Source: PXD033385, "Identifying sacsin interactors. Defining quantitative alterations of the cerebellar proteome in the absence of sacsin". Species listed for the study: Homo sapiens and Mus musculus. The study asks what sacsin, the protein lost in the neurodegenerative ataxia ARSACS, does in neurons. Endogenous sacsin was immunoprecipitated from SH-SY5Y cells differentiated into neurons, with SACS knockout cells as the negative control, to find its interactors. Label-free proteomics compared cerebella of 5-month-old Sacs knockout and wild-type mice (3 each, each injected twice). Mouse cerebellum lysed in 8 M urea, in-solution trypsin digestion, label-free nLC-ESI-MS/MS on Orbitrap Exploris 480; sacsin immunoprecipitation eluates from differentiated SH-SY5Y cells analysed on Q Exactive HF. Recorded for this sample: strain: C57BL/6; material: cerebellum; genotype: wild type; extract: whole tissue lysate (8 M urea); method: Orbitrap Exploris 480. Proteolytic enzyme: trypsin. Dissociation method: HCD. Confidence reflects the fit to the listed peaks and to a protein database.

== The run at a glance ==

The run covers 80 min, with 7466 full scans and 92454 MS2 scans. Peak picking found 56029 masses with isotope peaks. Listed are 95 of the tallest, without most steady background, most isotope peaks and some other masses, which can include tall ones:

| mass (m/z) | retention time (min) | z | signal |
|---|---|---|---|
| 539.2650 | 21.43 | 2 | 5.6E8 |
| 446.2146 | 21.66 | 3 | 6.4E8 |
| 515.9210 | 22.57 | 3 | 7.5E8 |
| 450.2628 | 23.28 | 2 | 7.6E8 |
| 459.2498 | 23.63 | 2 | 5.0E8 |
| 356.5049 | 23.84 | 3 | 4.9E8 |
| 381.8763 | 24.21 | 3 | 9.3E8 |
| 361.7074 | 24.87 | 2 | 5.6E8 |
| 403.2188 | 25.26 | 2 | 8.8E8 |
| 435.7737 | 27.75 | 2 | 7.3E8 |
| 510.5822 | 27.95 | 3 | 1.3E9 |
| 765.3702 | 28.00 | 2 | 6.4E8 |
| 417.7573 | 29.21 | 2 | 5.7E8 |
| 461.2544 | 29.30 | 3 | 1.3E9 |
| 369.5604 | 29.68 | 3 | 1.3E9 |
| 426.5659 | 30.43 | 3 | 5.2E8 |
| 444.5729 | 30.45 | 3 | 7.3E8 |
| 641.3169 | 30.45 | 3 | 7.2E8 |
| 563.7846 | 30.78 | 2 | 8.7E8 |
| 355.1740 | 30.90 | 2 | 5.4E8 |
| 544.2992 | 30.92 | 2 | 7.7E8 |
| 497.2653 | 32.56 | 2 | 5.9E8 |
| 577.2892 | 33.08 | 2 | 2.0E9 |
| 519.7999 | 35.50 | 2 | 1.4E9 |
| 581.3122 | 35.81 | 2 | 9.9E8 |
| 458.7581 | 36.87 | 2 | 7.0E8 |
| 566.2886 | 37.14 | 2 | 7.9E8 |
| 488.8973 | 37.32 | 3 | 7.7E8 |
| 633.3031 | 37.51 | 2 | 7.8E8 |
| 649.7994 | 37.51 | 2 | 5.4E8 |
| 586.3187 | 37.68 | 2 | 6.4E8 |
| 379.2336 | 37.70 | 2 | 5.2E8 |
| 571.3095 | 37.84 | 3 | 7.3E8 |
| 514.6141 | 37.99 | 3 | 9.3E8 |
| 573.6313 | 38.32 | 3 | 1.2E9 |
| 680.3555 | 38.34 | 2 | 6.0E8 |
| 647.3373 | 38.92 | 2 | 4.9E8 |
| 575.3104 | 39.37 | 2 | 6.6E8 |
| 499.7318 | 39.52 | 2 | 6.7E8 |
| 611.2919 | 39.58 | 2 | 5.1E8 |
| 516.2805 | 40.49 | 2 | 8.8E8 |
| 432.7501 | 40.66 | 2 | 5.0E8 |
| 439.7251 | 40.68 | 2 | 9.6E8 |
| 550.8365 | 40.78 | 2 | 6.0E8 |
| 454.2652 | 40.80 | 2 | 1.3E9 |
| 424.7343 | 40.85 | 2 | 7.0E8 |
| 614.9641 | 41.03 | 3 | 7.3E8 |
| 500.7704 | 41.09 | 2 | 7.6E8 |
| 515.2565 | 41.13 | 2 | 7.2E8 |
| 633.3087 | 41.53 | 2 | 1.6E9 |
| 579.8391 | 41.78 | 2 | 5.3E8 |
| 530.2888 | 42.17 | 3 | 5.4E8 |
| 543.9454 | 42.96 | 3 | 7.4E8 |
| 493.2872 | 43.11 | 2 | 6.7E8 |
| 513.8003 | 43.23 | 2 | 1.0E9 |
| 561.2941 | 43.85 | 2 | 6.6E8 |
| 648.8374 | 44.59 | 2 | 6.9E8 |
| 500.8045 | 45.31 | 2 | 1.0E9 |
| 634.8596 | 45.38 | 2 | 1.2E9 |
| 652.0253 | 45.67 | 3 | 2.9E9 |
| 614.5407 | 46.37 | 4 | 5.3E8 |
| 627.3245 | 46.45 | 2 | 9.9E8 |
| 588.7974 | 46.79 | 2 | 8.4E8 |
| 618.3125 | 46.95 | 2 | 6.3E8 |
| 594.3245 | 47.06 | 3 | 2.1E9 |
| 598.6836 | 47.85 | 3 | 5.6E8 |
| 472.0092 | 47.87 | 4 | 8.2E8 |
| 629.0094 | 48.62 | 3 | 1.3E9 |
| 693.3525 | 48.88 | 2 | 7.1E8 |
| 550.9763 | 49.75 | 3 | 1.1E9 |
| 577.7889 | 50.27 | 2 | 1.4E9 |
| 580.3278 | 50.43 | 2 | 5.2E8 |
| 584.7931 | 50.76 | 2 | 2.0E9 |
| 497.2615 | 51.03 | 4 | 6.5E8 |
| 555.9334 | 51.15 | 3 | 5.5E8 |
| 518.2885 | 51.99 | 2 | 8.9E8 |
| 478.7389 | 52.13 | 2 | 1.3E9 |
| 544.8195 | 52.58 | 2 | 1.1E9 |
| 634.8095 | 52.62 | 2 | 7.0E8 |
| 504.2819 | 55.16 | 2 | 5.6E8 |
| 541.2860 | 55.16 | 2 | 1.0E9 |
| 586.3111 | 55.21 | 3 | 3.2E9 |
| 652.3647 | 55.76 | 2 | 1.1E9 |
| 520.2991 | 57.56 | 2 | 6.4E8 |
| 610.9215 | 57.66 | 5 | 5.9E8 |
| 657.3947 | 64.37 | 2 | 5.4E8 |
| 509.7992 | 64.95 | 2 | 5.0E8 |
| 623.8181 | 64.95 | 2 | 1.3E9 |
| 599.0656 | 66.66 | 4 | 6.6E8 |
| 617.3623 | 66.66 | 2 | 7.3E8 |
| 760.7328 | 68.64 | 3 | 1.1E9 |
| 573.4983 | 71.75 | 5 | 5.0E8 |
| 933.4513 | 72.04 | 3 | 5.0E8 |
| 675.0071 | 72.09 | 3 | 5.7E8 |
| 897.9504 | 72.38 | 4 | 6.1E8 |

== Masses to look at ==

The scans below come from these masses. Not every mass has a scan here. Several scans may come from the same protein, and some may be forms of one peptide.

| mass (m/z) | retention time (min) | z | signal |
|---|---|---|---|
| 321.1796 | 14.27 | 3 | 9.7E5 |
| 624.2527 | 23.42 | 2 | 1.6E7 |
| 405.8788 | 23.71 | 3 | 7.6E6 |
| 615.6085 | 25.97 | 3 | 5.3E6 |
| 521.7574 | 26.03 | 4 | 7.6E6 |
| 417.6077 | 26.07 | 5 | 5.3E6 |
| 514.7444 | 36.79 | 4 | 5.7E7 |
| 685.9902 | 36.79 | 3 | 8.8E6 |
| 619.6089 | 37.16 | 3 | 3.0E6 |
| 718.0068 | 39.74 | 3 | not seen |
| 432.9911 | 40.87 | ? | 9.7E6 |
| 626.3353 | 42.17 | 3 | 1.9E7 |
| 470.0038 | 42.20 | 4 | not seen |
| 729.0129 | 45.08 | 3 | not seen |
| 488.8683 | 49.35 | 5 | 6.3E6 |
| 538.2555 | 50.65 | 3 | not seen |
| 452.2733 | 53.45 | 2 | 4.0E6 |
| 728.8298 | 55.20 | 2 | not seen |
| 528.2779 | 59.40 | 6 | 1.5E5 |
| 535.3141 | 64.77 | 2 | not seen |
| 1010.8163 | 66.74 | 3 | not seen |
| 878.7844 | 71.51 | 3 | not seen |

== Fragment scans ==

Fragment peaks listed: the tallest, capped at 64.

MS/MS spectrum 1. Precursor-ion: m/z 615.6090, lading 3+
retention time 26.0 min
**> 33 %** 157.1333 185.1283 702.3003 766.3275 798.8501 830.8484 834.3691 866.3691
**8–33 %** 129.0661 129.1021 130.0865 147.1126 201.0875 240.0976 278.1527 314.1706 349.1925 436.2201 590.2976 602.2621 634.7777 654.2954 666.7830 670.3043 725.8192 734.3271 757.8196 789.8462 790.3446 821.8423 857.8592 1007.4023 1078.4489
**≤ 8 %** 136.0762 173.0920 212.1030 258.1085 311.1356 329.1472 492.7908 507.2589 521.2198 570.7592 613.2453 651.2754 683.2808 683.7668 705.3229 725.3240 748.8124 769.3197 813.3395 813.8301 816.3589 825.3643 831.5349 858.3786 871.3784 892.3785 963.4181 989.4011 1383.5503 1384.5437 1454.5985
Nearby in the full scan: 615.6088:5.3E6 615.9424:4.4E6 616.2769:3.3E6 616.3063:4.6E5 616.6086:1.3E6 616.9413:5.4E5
Peak assignments: y1 +K = 147.1126; y2 +M = 278.1527; y3 +A = 349.1925; y4 +S = 436.2201; y5 +A = 507.2589; y6 +M[Oxidation] = 654.2954; y7 +D = 769.3197; y10(2+) +RYD = 602.2621; y11(2+) +E = 666.7830; y12(2+) +A = 702.3003; y13(2+) +Q = 766.3275; y14(2+) +E = 830.8484; y15(2+) +A = 866.3691; b2 +LA = 185.1283; b3 +E = 314.1706; b13(2+) = 748.8124; y1-H2O = 129.1021; y1-NH3 = 130.0865; y6-CH4SO = 590.2976; y7-CH4SO = 705.3229; y11-CH4SO(2+) = 634.7777; y12-CH4SO(2+) = 670.3043; y13-CH4SO(2+) = 734.3271; y13-NH3(2+) = 757.8196; y14-CH4SO(2+) = 798.8501; y14-H2O(2+) = 821.8423; y15-CH4SO(2+) = 834.3691; y15-NH3(2+) = 857.8592; a2 = 157.1333; AE-CO internal = 173.0920; AE internal = 201.0875; EQ-H2O internal = 240.0976; EQ internal = 258.1085; AEQ-H2O internal = 311.1356; AEQ internal = 329.1472; imm Y = 136.0762
Peptide call: LAEQAERYDDM[Oxidation]ASAMK - 99%

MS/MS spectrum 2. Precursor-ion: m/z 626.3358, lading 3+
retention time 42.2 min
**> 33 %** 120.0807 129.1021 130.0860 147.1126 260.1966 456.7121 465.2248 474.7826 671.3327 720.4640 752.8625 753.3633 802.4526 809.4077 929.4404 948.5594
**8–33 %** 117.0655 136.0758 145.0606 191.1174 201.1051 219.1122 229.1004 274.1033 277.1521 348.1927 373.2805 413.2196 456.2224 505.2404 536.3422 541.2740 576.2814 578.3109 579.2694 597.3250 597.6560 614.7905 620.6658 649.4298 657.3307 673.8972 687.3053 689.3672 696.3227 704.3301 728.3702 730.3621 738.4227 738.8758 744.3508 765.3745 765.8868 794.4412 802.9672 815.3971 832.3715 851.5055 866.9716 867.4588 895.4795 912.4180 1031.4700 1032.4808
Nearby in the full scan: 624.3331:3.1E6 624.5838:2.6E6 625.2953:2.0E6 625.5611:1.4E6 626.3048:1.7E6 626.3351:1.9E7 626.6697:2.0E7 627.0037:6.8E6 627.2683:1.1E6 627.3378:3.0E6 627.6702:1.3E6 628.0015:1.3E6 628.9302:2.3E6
Peak assignments: y1 +K = 147.1126; y2 +L = 260.1966; y3 +I = 373.2805; y4 +Y = 536.3422; y5 +L = 649.4298; y6 +A = 720.4640; y7 +M = 851.5055; y8 +P = 948.5594; y8(2+) = 474.7826; y11(2+) +RKN = 673.8972; y12(2+) +E = 738.4227; y13(2+) +Q = 802.4526; y14(2+) +E = 866.9716; y15(2+) +G = 895.4795; y15(3+) = 597.3250; b2 +SG = 145.0606; b3 +E = 274.1033; b6 +QER = 687.3053; b7 +K = 815.3971; b8 +N = 929.4404; b8(2+) = 465.2248; b10(2+) +PM = 579.2694; b11(2+) +A = 614.7905; b12(2+) +L = 671.3327; b13(2+) +Y = 752.8625; b14(2+) +I = 809.4077; y1-H2O = 129.1021; y1-NH3 = 130.0860; b8-NH3 = 912.4180; b8-H2O(2+) = 456.2224; b8-NH3(2+) = 456.7121; b9-NH3(2+) = 505.2404; b13-NH3(2+) = 744.3508; a2 = 117.0655; precursor-NH3(3+) = 620.6658; PM-CO internal = 201.1051; PM internal = 229.1004; LY internal = 277.1521; ALY internal = 348.1927; PMAL internal = 413.2196; PMALY internal = 576.2814; PMALYI internal = 689.3672; imm Y = 136.0758; y15(3+) iso1 = 597.6560; b13(2+) iso1 = 753.3633
Peptide call: SGEQERKNPMALYILK - 99%

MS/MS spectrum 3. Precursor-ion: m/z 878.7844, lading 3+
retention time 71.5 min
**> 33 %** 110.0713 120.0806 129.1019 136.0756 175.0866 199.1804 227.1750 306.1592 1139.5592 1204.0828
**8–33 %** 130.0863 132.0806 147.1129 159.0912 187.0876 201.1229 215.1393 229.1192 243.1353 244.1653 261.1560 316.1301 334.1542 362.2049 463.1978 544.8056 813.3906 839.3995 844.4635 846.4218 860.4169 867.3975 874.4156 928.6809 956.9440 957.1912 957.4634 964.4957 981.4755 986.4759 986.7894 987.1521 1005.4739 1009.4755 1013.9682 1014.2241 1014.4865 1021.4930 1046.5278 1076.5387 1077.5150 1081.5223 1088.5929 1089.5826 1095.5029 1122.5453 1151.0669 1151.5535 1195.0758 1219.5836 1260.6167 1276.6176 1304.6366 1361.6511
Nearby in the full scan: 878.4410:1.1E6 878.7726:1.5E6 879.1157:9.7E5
Peak assignments: y1 +K = 147.1129; y2 +P = 244.1653; y10 = 1088.5929; y10(2+) = 544.8056; y19(2+) = 1046.5278; y21(2+) +GE = 1139.5592; y22(2+) +E = 1204.0828; y23(2+) +L = 1260.6167; b2 +LL = 227.1750; b11 = 1304.6366; b12 +G = 1361.6511; y1-H2O = 129.1019; y1-NH3 = 130.0863; y22-H2O(2+) = 1195.0758; b15-NH3(2+) = 813.3906; b18-H2O(2+) = 986.4759; a2 = 199.1804; imm F = 120.0806
Peptide call: LLEGEEC[Carbamidomethyl]RIGFGPSPFSLTEGLPK picked at isotope +1 - 90%

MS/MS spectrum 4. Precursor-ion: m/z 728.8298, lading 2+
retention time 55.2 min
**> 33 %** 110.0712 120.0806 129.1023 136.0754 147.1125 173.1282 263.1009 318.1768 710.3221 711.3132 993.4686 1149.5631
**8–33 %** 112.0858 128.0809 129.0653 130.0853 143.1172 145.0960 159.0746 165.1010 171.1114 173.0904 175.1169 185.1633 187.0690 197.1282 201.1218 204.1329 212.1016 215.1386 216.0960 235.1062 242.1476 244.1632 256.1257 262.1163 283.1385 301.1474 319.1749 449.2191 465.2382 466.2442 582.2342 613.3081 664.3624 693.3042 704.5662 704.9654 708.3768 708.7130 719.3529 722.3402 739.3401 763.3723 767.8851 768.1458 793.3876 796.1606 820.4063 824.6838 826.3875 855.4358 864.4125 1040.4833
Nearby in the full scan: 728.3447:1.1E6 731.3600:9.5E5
Peak assignments: y1 +R = 175.1169; y6 = 722.3402; y7 +A = 793.3876; y8 +A = 864.4125; y9 +E = 993.4686; y11 +GV = 1149.5631; imm R-NH3 = 112.0858; imm F = 120.0806
Peptide call: FC[Carbamidomethyl]GVEAAVSEMTR - 99%

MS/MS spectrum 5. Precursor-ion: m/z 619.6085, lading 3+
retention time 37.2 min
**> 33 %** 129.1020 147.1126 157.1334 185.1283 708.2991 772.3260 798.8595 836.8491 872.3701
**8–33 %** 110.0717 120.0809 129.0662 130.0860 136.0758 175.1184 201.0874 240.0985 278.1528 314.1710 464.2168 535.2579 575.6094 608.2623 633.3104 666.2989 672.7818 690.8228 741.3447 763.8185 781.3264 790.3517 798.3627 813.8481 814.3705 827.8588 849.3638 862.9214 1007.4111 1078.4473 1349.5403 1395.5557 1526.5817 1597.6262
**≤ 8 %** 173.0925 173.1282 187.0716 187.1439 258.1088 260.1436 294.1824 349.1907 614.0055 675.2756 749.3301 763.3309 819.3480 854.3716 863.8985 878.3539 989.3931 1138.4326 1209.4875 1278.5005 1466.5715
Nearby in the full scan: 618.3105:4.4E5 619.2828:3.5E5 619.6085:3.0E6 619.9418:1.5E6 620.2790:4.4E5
Compared with scan 1, the neutral mass is about 12.00 Da heavier. The peaks in common include scan 1's b2, b3, y1, y2 and y3. Moved by the same mass, divided by the ion's charge: that scan's y6 to 666.2989, y7 to 781.3264, y10(2+) to 608.2623, y11(2+) to 672.7818, y12(2+) to 708.2991.
Peak assignments: y1 +K = 147.1126; y2 +M = 278.1528; y3 +A = 349.1907; y4 +S[Formyl] = 464.2168; y5 +A = 535.2579; y6 +M = 666.2989; y7 +D = 781.3264; y10(2+) +RYD = 608.2623; y11(2+) +E = 672.7818; y12(2+) +A = 708.2991; y13(2+) +Q = 772.3260; y14(2+) +E = 836.8491; y15(2+) +A = 872.3701; b2 +LA = 185.1283; b3 +E = 314.1710; y1-H2O = 129.1020; y1-NH3 = 130.0860; y2-H2O = 260.1436; y13-H2O(2+) = 763.3309; y13-NH3(2+) = 763.8185; a2 = 157.1334; AE-CO internal = 173.0925; AS[Formyl] internal = 187.0716; AE internal = 201.0874; EQ-H2O internal = 240.0985; EQ internal = 258.1088; imm Y = 136.0758
Peptide call: LAEQAERYDDMAS[Formyl]AMK - 90%

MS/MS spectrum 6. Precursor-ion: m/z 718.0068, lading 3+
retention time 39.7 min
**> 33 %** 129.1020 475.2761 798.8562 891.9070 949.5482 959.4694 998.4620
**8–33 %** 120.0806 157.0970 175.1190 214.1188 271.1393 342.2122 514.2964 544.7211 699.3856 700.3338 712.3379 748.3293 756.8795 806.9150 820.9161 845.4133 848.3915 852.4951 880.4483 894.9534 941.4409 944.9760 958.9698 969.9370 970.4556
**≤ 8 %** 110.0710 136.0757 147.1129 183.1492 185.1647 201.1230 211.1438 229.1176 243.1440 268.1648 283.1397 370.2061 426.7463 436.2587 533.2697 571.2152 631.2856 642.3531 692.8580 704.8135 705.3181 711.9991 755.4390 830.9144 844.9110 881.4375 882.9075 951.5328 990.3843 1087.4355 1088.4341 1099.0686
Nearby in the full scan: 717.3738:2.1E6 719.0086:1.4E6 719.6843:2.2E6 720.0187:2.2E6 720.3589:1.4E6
Peak assignments: y1 +R = 175.1190; y4 +EQT = 533.2697; y11(2+) = 631.2856; y12(2+) +F = 704.8135; y13(2+) +S = 748.3293; y14(2+) +T = 798.8562; y15(2+) +V = 848.3915; y16(2+) +S = 891.9070; y17(2+) +V = 941.4409; y19(2+) +GG = 998.4620; b2 +GV = 157.0970; b3 +G = 214.1188; b4 +G = 271.1393; b5 +V = 370.2061; y16-H2O(2+) = 882.9075; a2 = 129.1020; a4 = 243.1440; a5 = 342.2122; precursor-H2O(3+) = 711.9991; precursor-NH3(3+) = 712.3379; VT internal = 201.1230; imm F = 120.0806; y12(2+) iso1 = 705.3181
Peptide call: GVGGVSVTSFPARCDGEEQTR - 99%

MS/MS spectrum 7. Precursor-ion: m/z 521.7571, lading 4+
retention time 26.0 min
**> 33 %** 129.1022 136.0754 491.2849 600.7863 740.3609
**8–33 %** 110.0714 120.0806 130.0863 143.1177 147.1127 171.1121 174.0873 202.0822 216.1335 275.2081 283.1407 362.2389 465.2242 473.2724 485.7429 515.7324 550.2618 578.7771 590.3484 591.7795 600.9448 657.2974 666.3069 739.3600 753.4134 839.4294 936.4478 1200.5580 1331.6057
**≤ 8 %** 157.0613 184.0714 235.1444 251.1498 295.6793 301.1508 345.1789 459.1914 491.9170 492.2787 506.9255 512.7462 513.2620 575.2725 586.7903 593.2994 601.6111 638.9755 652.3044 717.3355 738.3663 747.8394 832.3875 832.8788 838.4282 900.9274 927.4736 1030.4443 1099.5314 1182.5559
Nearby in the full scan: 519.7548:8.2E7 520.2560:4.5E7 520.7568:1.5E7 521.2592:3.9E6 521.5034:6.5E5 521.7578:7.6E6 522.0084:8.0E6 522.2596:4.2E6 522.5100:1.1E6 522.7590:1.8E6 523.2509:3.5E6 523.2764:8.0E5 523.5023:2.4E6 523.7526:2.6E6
Peak assignments: y1 +K = 147.1127; y2 +K = 275.2081; y3 +S = 362.2389; y4 +E = 491.2849; y5 +V = 590.3484; y5(2+) = 295.6793; y6 +Y = 753.4134; y13(2+) = 832.3875; y14(3+) +H = 600.9448; b2 +AV = 171.1121; b8(2+) = 485.7429; b9 +E = 1099.5314; b9(2+) = 550.2618; b10 +T = 1200.5580; b10(2+) = 600.7863; b11 +M = 1331.6057; b11(2+) = 666.3069; b12(2+) +Y = 747.8394; y1-H2O = 129.1022; y1-NH3 = 130.0863; y4-H2O = 473.2724; b7-NH3 = 838.4282; b10-H2O = 1182.5559; b10-H2O(2+) = 591.7795; b11-H2O(2+) = 657.2974; a2 = 143.1177; SK internal = 216.1335; IH internal = 251.1498; ESK internal = 345.1789; imm H = 110.0714; imm Y = 136.0754
Peptide call: AVIHYRDDETMYVESKK - 99%

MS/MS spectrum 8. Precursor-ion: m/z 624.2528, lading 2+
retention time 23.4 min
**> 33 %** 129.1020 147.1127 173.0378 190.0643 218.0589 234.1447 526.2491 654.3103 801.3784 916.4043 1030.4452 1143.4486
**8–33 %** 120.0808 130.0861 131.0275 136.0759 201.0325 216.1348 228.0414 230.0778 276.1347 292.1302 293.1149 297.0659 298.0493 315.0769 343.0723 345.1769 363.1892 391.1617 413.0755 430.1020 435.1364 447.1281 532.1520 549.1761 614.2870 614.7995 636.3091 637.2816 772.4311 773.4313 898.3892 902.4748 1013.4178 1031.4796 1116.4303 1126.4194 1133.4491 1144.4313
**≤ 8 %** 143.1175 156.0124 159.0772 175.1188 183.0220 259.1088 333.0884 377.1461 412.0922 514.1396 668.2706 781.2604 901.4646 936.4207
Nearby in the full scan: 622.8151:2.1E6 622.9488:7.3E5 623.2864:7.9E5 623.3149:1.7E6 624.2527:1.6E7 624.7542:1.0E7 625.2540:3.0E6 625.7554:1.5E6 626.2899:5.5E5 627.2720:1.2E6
Peak assignments: y1 +K = 147.1127; y2 +S = 234.1447; y3 +E = 363.1892; y4 +Y = 526.2491; y5 +Q = 654.3103; y6 +F = 801.3784; y7 +D = 916.4043; y8 +N = 1030.4452; y9 +C = 1133.4491; b2 +NC = 218.0589; b4 +ND = 447.1281; y1-H2O = 129.1020; y1-NH3 = 130.0861; y2-H2O = 216.1348; y3-H2O = 345.1769; y5-NH3 = 637.2816; y7-H2O = 898.3892; y8-NH3 = 1013.4178; y9-NH3 = 1116.4303; b2-NH3 = 201.0325; b3-NH3 = 315.0769; b4-NH3 = 430.1020; a2 = 190.0643; ND internal = 230.0778; FQ internal = 276.1347; QY internal = 292.1302; YE internal = 293.1149; CND internal = 333.0884; NDF internal = 377.1461; DFQ internal = 391.1617; imm F = 120.0808; imm Y = 136.0759
Peptide call: NCNDFQYESK - 99%

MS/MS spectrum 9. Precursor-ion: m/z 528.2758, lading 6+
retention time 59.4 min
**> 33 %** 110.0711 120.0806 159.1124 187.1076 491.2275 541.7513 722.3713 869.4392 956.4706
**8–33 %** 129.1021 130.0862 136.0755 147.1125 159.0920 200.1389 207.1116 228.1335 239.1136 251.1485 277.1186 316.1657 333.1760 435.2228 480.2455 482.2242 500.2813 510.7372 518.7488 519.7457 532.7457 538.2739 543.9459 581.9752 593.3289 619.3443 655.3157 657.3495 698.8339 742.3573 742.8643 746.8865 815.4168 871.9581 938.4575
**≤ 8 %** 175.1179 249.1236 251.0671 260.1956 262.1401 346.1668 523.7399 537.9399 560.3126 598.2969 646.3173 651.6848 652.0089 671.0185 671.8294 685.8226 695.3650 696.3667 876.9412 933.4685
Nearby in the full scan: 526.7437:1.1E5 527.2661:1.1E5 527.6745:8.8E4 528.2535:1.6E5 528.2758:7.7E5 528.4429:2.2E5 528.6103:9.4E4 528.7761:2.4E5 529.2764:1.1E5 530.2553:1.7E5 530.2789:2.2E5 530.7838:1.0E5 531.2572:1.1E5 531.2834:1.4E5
Peak assignments: y1 +K = 147.1125; y2 +I = 260.1956; y4 +YH = 560.3126; y10(2+) = 696.3667; y11(2+) +T = 746.8865; y12(2+) +H = 815.4168; y12(3+) = 543.9459; y13(2+) +I = 871.9581; y15(3+) +NL = 657.3495; b2 +HT = 239.1136; b9(2+) = 491.2275; b10(2+) +T = 541.7513; b11(2+) +I = 598.2969; b12(2+) +N = 655.3157; y1-H2O = 129.1021; y1-NH3 = 130.0862; b9-H2O(2+) = 482.2242; b10-H2O(2+) = 532.7457; IN-CO internal = 200.1389; IN internal = 228.1335; TF internal = 249.1236; IH internal = 251.1485; imm H = 110.0711; imm F = 120.0806; imm Y = 136.0755
Peptide call: HTNATARDNTINLIHTFRDYLHYHIK - 90%
Further peaks fit a co-eluting peptide: VSFELFADK, charge 2, m/z 528.27; its peaks: b2 = 187.1076; y2 = 262.1401; y3 = 333.1760; y4 = 480.2455; y5 = 593.3289; y6 = 722.3713; y7 = 869.4392; y8 = 956.4706

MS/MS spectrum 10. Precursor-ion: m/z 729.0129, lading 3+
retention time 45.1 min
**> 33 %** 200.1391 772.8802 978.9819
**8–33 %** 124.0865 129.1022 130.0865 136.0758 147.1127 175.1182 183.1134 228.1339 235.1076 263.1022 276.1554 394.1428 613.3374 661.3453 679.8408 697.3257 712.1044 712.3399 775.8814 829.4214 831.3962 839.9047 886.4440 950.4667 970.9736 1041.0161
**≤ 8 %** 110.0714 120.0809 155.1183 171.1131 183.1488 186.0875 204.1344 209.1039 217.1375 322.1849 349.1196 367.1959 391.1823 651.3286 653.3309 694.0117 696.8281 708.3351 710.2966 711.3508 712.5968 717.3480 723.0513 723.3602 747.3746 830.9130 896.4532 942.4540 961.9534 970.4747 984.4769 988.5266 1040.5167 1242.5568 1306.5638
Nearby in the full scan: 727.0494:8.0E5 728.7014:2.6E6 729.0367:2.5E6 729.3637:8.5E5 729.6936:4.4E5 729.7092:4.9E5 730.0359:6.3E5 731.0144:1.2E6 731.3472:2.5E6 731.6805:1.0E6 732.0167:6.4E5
Peak assignments: y1 +K = 147.1127; y2 +G = 204.1344; y3 +Y = 367.1959; y14(2+) = 661.3453; y16(2+) +GD = 747.3746; y17(2+) +G = 775.8814; y18(2+) +Q = 839.9047; y19(2+) +I = 896.4532; b2 +DF = 263.1022; b3 +M = 394.1428; y1-H2O = 129.1022; y1-NH3 = 130.0865; y18-NH3(2+) = 831.3962; a2 = 235.1076; GGA internal = 186.0875; imm F = 120.0809; imm Y = 136.0758
Peptide call: DFMIQGGDPTGTGRGGASIYGK - 90%

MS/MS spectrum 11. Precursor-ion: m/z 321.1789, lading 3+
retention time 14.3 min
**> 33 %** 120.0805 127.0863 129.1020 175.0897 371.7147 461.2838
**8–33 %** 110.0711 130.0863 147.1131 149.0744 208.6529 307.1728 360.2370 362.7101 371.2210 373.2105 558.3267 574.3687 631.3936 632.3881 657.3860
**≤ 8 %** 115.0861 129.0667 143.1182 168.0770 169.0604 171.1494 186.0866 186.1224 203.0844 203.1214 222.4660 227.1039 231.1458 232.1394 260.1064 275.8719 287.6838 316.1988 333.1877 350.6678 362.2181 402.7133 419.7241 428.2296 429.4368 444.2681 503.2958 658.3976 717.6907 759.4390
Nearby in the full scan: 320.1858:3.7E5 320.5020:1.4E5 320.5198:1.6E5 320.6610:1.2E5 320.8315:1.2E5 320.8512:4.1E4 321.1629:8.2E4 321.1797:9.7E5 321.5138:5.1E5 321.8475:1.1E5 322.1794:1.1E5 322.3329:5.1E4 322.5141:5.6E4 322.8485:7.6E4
Peak assignments: y1 +K = 147.1131; y3 +GR = 360.2370; y4 +T = 461.2838; y4(2+) = 231.1458; y5 +L = 574.3687; y6 +G = 631.3936; y6(2+) = 316.1988; b2 +AM = 203.0844; y1-H2O = 129.1020; y1-NH3 = 130.0863; y7-H2O(2+) = 371.2210; y7-NH3(2+) = 371.7147; a2 = 175.0897
Peptide call: AMQGLTGRK - 99%

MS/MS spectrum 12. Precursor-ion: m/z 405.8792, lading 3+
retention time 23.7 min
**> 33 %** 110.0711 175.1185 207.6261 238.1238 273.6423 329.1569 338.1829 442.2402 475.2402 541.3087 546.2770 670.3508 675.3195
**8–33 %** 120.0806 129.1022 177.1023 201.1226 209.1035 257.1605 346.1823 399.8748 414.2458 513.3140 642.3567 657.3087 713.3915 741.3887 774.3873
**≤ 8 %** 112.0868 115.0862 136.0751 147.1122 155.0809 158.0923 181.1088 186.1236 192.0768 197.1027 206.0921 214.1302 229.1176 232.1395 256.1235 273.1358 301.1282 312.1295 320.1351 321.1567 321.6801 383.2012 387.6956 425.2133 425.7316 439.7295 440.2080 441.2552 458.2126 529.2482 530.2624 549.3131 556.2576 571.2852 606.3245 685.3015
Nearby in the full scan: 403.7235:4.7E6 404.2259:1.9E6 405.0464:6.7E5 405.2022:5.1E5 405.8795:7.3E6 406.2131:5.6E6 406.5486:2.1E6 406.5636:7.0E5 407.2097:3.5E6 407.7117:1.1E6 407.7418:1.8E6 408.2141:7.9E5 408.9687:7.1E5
Peak assignments: y1 +R = 175.1185; y4 +ELE = 546.2770; y4(2+) = 273.6423; y5 +E = 675.3195; y6 +V = 774.3873; y6(2+) = 387.6956; b2 +LS = 201.1226; b6 = 541.3087; b7 +E = 670.3508; y1-NH3 = 158.0923; y4-NH3 = 529.2482; y5-H2O = 657.3087; y5-H2O(2+) = 329.1569; precursor-H2O(3+) = 399.8748; imm R-NH3 = 112.0868
Peptide call: LSGPSVEELER - 85%; or none of these - 15%

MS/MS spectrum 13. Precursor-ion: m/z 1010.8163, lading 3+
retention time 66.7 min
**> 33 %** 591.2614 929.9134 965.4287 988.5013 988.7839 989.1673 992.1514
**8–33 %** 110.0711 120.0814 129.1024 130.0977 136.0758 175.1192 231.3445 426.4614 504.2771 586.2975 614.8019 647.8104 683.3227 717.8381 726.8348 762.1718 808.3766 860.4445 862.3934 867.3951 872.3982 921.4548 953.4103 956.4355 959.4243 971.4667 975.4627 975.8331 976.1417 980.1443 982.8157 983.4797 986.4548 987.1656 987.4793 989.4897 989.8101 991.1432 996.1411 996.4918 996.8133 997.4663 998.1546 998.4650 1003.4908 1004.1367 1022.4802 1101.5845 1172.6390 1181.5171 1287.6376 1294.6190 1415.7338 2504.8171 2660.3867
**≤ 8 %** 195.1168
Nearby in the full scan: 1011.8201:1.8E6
Peak assignments: y1 +R = 175.1192; y4 +SEL = 504.2771; y7 +QLD = 860.4445; y8 +Q = 988.5013; y9 +I = 1101.5845; y10 +A = 1172.6390; y11 +D = 1287.6376; y12 +Q = 1415.7338; b7 = 867.3951; b10 +QAD = 1181.5171; b10(2+) = 591.2614; b11 +I = 1294.6190; b11(2+) = 647.8104; b12(2+) +A = 683.3227; b13(2+) +S = 726.8348; b14(2+) +Y = 808.3766; b15(2+) +Q = 872.3982; b16(2+) +D = 929.9134; b17(2+) +A = 965.4287; y8-NH3 = 971.4667; b13-H2O(2+) = 717.8381; b17-H2O(2+) = 956.4355; imm H = 110.0711; imm Y = 136.0758
Peptide call: SELEDRHQADIASYQDAIQQLDSELR - 99%

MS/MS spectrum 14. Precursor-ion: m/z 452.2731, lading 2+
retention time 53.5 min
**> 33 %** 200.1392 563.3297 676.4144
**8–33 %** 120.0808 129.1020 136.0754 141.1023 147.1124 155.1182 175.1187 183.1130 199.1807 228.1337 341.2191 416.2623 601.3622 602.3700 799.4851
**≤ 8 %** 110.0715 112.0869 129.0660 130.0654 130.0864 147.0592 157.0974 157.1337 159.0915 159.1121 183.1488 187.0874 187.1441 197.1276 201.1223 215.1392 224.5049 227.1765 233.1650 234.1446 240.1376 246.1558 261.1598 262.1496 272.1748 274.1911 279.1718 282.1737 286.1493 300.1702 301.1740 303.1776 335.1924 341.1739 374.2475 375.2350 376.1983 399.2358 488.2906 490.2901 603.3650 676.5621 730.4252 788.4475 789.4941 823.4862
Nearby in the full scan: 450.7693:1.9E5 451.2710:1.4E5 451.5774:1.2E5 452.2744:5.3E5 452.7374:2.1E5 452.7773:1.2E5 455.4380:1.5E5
Peak assignments: y1 +R = 175.1187; y2 +Q = 303.1776; y3 +L = 416.2623; y4 +F = 563.3297; y5 +L = 676.4144; y6 +L = 789.4941; b2 +NL = 228.1337; b3 +L = 341.2191; b4 +F = 488.2906; y2-NH3 = 286.1493; y3-NH3 = 399.2358; a2 = 200.1392; LL-CO internal = 199.1807; LL internal = 227.1765; LF-CO internal = 233.1650; LF internal = 261.1598; imm R-NH3 = 112.0869; imm F = 120.0808
Peptide call: NLLFLQR - 95%

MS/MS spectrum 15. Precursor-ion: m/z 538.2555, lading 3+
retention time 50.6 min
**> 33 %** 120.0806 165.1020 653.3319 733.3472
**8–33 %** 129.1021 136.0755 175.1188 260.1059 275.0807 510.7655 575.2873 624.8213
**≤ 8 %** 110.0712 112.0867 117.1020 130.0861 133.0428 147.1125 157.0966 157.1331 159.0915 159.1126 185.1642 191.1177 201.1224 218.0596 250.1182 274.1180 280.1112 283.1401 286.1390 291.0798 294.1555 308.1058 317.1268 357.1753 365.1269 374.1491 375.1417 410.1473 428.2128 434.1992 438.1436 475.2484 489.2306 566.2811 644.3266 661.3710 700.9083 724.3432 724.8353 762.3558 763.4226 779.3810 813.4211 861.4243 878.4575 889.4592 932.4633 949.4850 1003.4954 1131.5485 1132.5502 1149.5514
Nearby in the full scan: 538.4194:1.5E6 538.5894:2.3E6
Relative to scan 4, this peptide measures about 156.10 Da heavier. Shared peaks include that scan's y1. Shifted by that mass: scan 4's y6 to 878.4575 (y7 here), y7 to 949.4850 (y8 here).
Peak assignments: y1 +R = 175.1188; y6 = 779.3810; y7 +V = 878.4575; y8 +A = 949.4850; y8(2+) = 475.2484; y9(2+) +A = 510.7655; y10(2+) +E = 575.2873; y11(2+) +V = 624.8213; y12(2+) +G = 653.3319; y13(2+) +C[Carbamidomethyl] = 733.3472; y13(3+) = 489.2306; b2 +FC[Carbamidomethyl] = 308.1058; b3 +G = 365.1269; y6-NH3 = 762.3558; y7-NH3 = 861.4243; y8-NH3 = 932.4633; y9-NH3 = 1003.4954; y10-H2O = 1131.5485; y10-NH3 = 1132.5502; y10-H2O(2+) = 566.2811; y12-H2O(2+) = 644.3266; y13-H2O(2+) = 724.3432; y13-NH3(2+) = 724.8353; a2 = 280.1112; GV-CO internal = 129.1021; GV internal = 157.0966; C[Carbamidomethyl]G internal = 218.0596; GVE internal = 286.1390; C[Carbamidomethyl]GV internal = 317.1268; GVEA internal = 357.1753; imm R-NH3 = 112.0867; imm F = 120.0806; imm C(cam) = 133.0428
Peptide call: FC[Carbamidomethyl]GVEAAVSEMTRR - 99%

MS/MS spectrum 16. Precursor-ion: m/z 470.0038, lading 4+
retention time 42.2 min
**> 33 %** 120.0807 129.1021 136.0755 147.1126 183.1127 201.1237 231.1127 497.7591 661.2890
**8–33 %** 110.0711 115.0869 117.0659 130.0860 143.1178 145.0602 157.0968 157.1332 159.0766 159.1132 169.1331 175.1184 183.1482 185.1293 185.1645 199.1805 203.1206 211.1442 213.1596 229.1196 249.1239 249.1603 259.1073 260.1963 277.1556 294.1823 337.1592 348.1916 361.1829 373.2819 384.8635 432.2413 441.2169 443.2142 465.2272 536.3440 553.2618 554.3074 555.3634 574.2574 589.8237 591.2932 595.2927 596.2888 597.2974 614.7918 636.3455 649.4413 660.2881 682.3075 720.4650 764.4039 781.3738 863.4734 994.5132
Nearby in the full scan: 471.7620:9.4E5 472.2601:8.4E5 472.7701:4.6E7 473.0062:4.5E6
The same neutral mass as scan 2, in a different charge state and at about the same time. The peaks in common include that scan's b2, b8(2+), b11(2+), y1, y2, y3, y4 and y6.
Peak assignments: y1 +K = 147.1126; y2 +L = 260.1963; y3 +I = 373.2819; y4 +Y = 536.3440; y6 +AL = 720.4650; b2 +SG = 145.0602; b8(2+) = 465.2272; b11(2+) +PMA = 614.7918; y1-H2O = 129.1021; y1-NH3 = 130.0860; a2 = 117.0659; ALY internal = 348.1916; imm Y = 136.0755
Peptide call: SGEQERKNPMALYILK - 99%

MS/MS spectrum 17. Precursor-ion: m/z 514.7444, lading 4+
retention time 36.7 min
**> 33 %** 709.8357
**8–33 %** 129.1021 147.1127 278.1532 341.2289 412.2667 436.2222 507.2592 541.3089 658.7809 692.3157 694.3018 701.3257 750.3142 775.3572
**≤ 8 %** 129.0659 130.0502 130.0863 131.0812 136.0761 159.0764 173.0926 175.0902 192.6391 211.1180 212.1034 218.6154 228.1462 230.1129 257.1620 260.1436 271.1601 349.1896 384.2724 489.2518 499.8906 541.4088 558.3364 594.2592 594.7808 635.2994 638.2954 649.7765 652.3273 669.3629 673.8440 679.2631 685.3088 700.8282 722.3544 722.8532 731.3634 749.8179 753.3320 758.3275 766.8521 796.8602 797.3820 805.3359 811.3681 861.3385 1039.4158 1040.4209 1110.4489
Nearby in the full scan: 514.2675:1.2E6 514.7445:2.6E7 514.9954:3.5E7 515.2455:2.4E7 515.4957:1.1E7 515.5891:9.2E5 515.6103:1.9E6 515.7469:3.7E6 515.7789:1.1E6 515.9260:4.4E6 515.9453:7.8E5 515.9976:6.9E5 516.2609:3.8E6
Against scan 5, the neutral mass is about 199.14 Da heavier. The peaks in common include that scan's y1, y2 and y3.
Peak assignments: y1 +K = 147.1127; y2 +M = 278.1532; y3 +A = 349.1896; y4 +S = 436.2222; y4(2+) = 218.6154; y5 +A = 507.2592; y6 +M = 638.2954; y7 +D = 753.3320; y10(2+) +RYD = 594.2592; y11(2+) +E = 658.7809; y12(2+) +A = 694.3018; y13(2+) +Q = 758.3275; b2 +AR = 228.1462; b3 +L = 341.2289; b4 +A = 412.2667; b5 +E = 541.3089; b5(2+) = 271.1601; b6 +Q = 669.3629; b11(2+) = 652.3273; b12(2+) +D = 709.8357; b13(2+) +M = 775.3572; y1-H2O = 129.1021; y1-NH3 = 130.0863; y2-H2O = 260.1436; y5-H2O = 489.2518; y11-H2O(2+) = 649.7765; y13-NH3(2+) = 749.8179; b2-NH3 = 211.1180; b12-H2O(2+) = 700.8282; b12-NH3(2+) = 701.3257; a4 = 384.2724; AS-CO internal = 131.0812; AS internal = 159.0764; ASA-H2O internal = 212.1034; ASA internal = 230.1129; imm Y = 136.0761; y13-NH3(2+) iso1 = 750.3142
Peptide call: ARLAEQAERYDDMASAMK - 99%

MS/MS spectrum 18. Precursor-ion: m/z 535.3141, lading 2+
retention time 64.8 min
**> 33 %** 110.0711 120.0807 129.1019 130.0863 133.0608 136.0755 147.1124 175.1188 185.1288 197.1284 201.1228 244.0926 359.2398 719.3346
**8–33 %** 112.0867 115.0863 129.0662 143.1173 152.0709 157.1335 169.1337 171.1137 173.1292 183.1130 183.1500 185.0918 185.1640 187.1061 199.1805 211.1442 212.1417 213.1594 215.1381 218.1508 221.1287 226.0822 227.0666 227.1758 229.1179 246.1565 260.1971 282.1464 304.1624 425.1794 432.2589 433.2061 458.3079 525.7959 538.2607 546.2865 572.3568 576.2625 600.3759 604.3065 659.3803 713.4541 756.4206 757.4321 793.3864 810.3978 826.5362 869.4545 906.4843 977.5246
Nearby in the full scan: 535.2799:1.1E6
Peak assignments: no assignments
Peptide call: unidentified

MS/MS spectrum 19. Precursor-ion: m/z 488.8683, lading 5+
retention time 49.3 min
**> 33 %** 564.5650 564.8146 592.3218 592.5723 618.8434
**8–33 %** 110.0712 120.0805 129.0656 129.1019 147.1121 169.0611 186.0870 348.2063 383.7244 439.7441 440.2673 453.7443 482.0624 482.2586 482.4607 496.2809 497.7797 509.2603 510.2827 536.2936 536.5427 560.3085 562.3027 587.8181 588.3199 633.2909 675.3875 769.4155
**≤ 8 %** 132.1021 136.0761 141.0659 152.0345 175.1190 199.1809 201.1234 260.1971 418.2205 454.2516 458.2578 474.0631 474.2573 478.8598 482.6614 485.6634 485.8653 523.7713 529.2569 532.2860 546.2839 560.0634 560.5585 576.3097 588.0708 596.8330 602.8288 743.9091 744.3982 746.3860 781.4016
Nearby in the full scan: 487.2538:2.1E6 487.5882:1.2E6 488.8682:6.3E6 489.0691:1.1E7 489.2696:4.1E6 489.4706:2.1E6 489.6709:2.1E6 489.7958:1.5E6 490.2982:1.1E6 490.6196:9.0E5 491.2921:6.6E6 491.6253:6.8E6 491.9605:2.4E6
Peak assignments: y1 +R = 175.1190; y5(2+) = 348.2063; y6(2+) +A = 383.7244; y7(2+) +I = 440.2673; y8(2+) +D = 497.7797; y9(2+) +E = 562.3027; y10(2+) +L = 618.8434; y11(2+) +L = 675.3875; y12(2+) +H = 743.9091; y12(3+) = 496.2809; b2 +GQ = 186.0870; b9(2+) = 546.2839; b10(2+) +L = 602.8288; b13(2+) +LED = 781.4016; b2-NH3 = 169.0611; imm H = 110.0712
Peptide call: GQLRLEQEHLLEDIAHVRQR - 99%

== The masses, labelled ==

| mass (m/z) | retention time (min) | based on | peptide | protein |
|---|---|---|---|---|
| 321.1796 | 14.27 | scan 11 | AMQGLTGRK | U2af2 |
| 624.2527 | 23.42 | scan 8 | NCNDFQYESK | Ywhah |
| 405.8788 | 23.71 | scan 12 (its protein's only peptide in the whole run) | LSGPSVEELER | GOPC (rests on one peptide) |
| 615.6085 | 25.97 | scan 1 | LAEQAERYDDM[Oxidation]ASAMK | Ywhah |
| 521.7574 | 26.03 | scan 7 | AVIHYRDDETMYVESKK | Arpc2 |
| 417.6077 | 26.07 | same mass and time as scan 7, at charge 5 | AVIHYRDDETMYVESKK | Arpc2 |
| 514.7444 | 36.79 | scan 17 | ARLAEQAERYDDMASAMK | Ywhah |
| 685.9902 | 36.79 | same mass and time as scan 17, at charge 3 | ARLAEQAERYDDMASAMK | Ywhah |
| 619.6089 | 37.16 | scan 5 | LAEQAERYDDMAS[Formyl]AMK | Ywhah |
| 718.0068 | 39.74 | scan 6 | GVGGVSVTSFPARCDGEEQTR | Nif3l1 |
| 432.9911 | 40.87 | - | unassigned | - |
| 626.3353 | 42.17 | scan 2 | SGEQERKNPMALYILK | Hepacam |
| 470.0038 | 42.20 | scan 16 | SGEQERKNPMALYILK | Hepacam |
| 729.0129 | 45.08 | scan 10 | DFMIQGGDPTGTGRGGASIYGK | Ppil1 |
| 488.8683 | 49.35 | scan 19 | GQLRLEQEHLLEDIAHVRQR | Nefh |
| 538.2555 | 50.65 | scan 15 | FC[Carbamidomethyl]GVEAAVSEMTRR | Psph |
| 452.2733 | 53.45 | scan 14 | NLLFLQR | Ccdc92 |
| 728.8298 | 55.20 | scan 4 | FC[Carbamidomethyl]GVEAAVSEMTR | Psph |
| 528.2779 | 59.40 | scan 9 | HTNATARDNTINLIHTFRDYLHYHIK | Arpc2 |
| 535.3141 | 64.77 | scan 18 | unassigned | - |
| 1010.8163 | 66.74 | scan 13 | SELEDRHQADIASYQDAIQQLDSELR | Nefh |
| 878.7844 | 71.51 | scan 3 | LLEGEEC[Carbamidomethyl]RIGFGPSPFSLTEGLPK picked at isotope +1 | Nefh |

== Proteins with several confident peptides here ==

- Scans 1, 5, 8 and 17: 3 peptides of 14-3-3 protein eta (Ywhah, P68510). These scans cover residues 11-28 and 111-120 of its 246 residues.
- Scans 3, 13 and 19: 3 peptides of Neurofilament heavy polypeptide (Nefh, P19246). These scans cover residues 163-182, 345-370 and 403-426 of its 1090 residues.
- Scans 4 and 15: 2 peptides of Phosphoserine phosphatase (Psph, Q99LS3). These scans cover residues 37-50 of its 225 residues.
- Scans 7 and 9: 2 peptides of Actin-related protein 2/3 complex subunit 2 (Arpc2, Q9CVB6). These scans cover residues 142-158 and 231-256 of its 300 residues.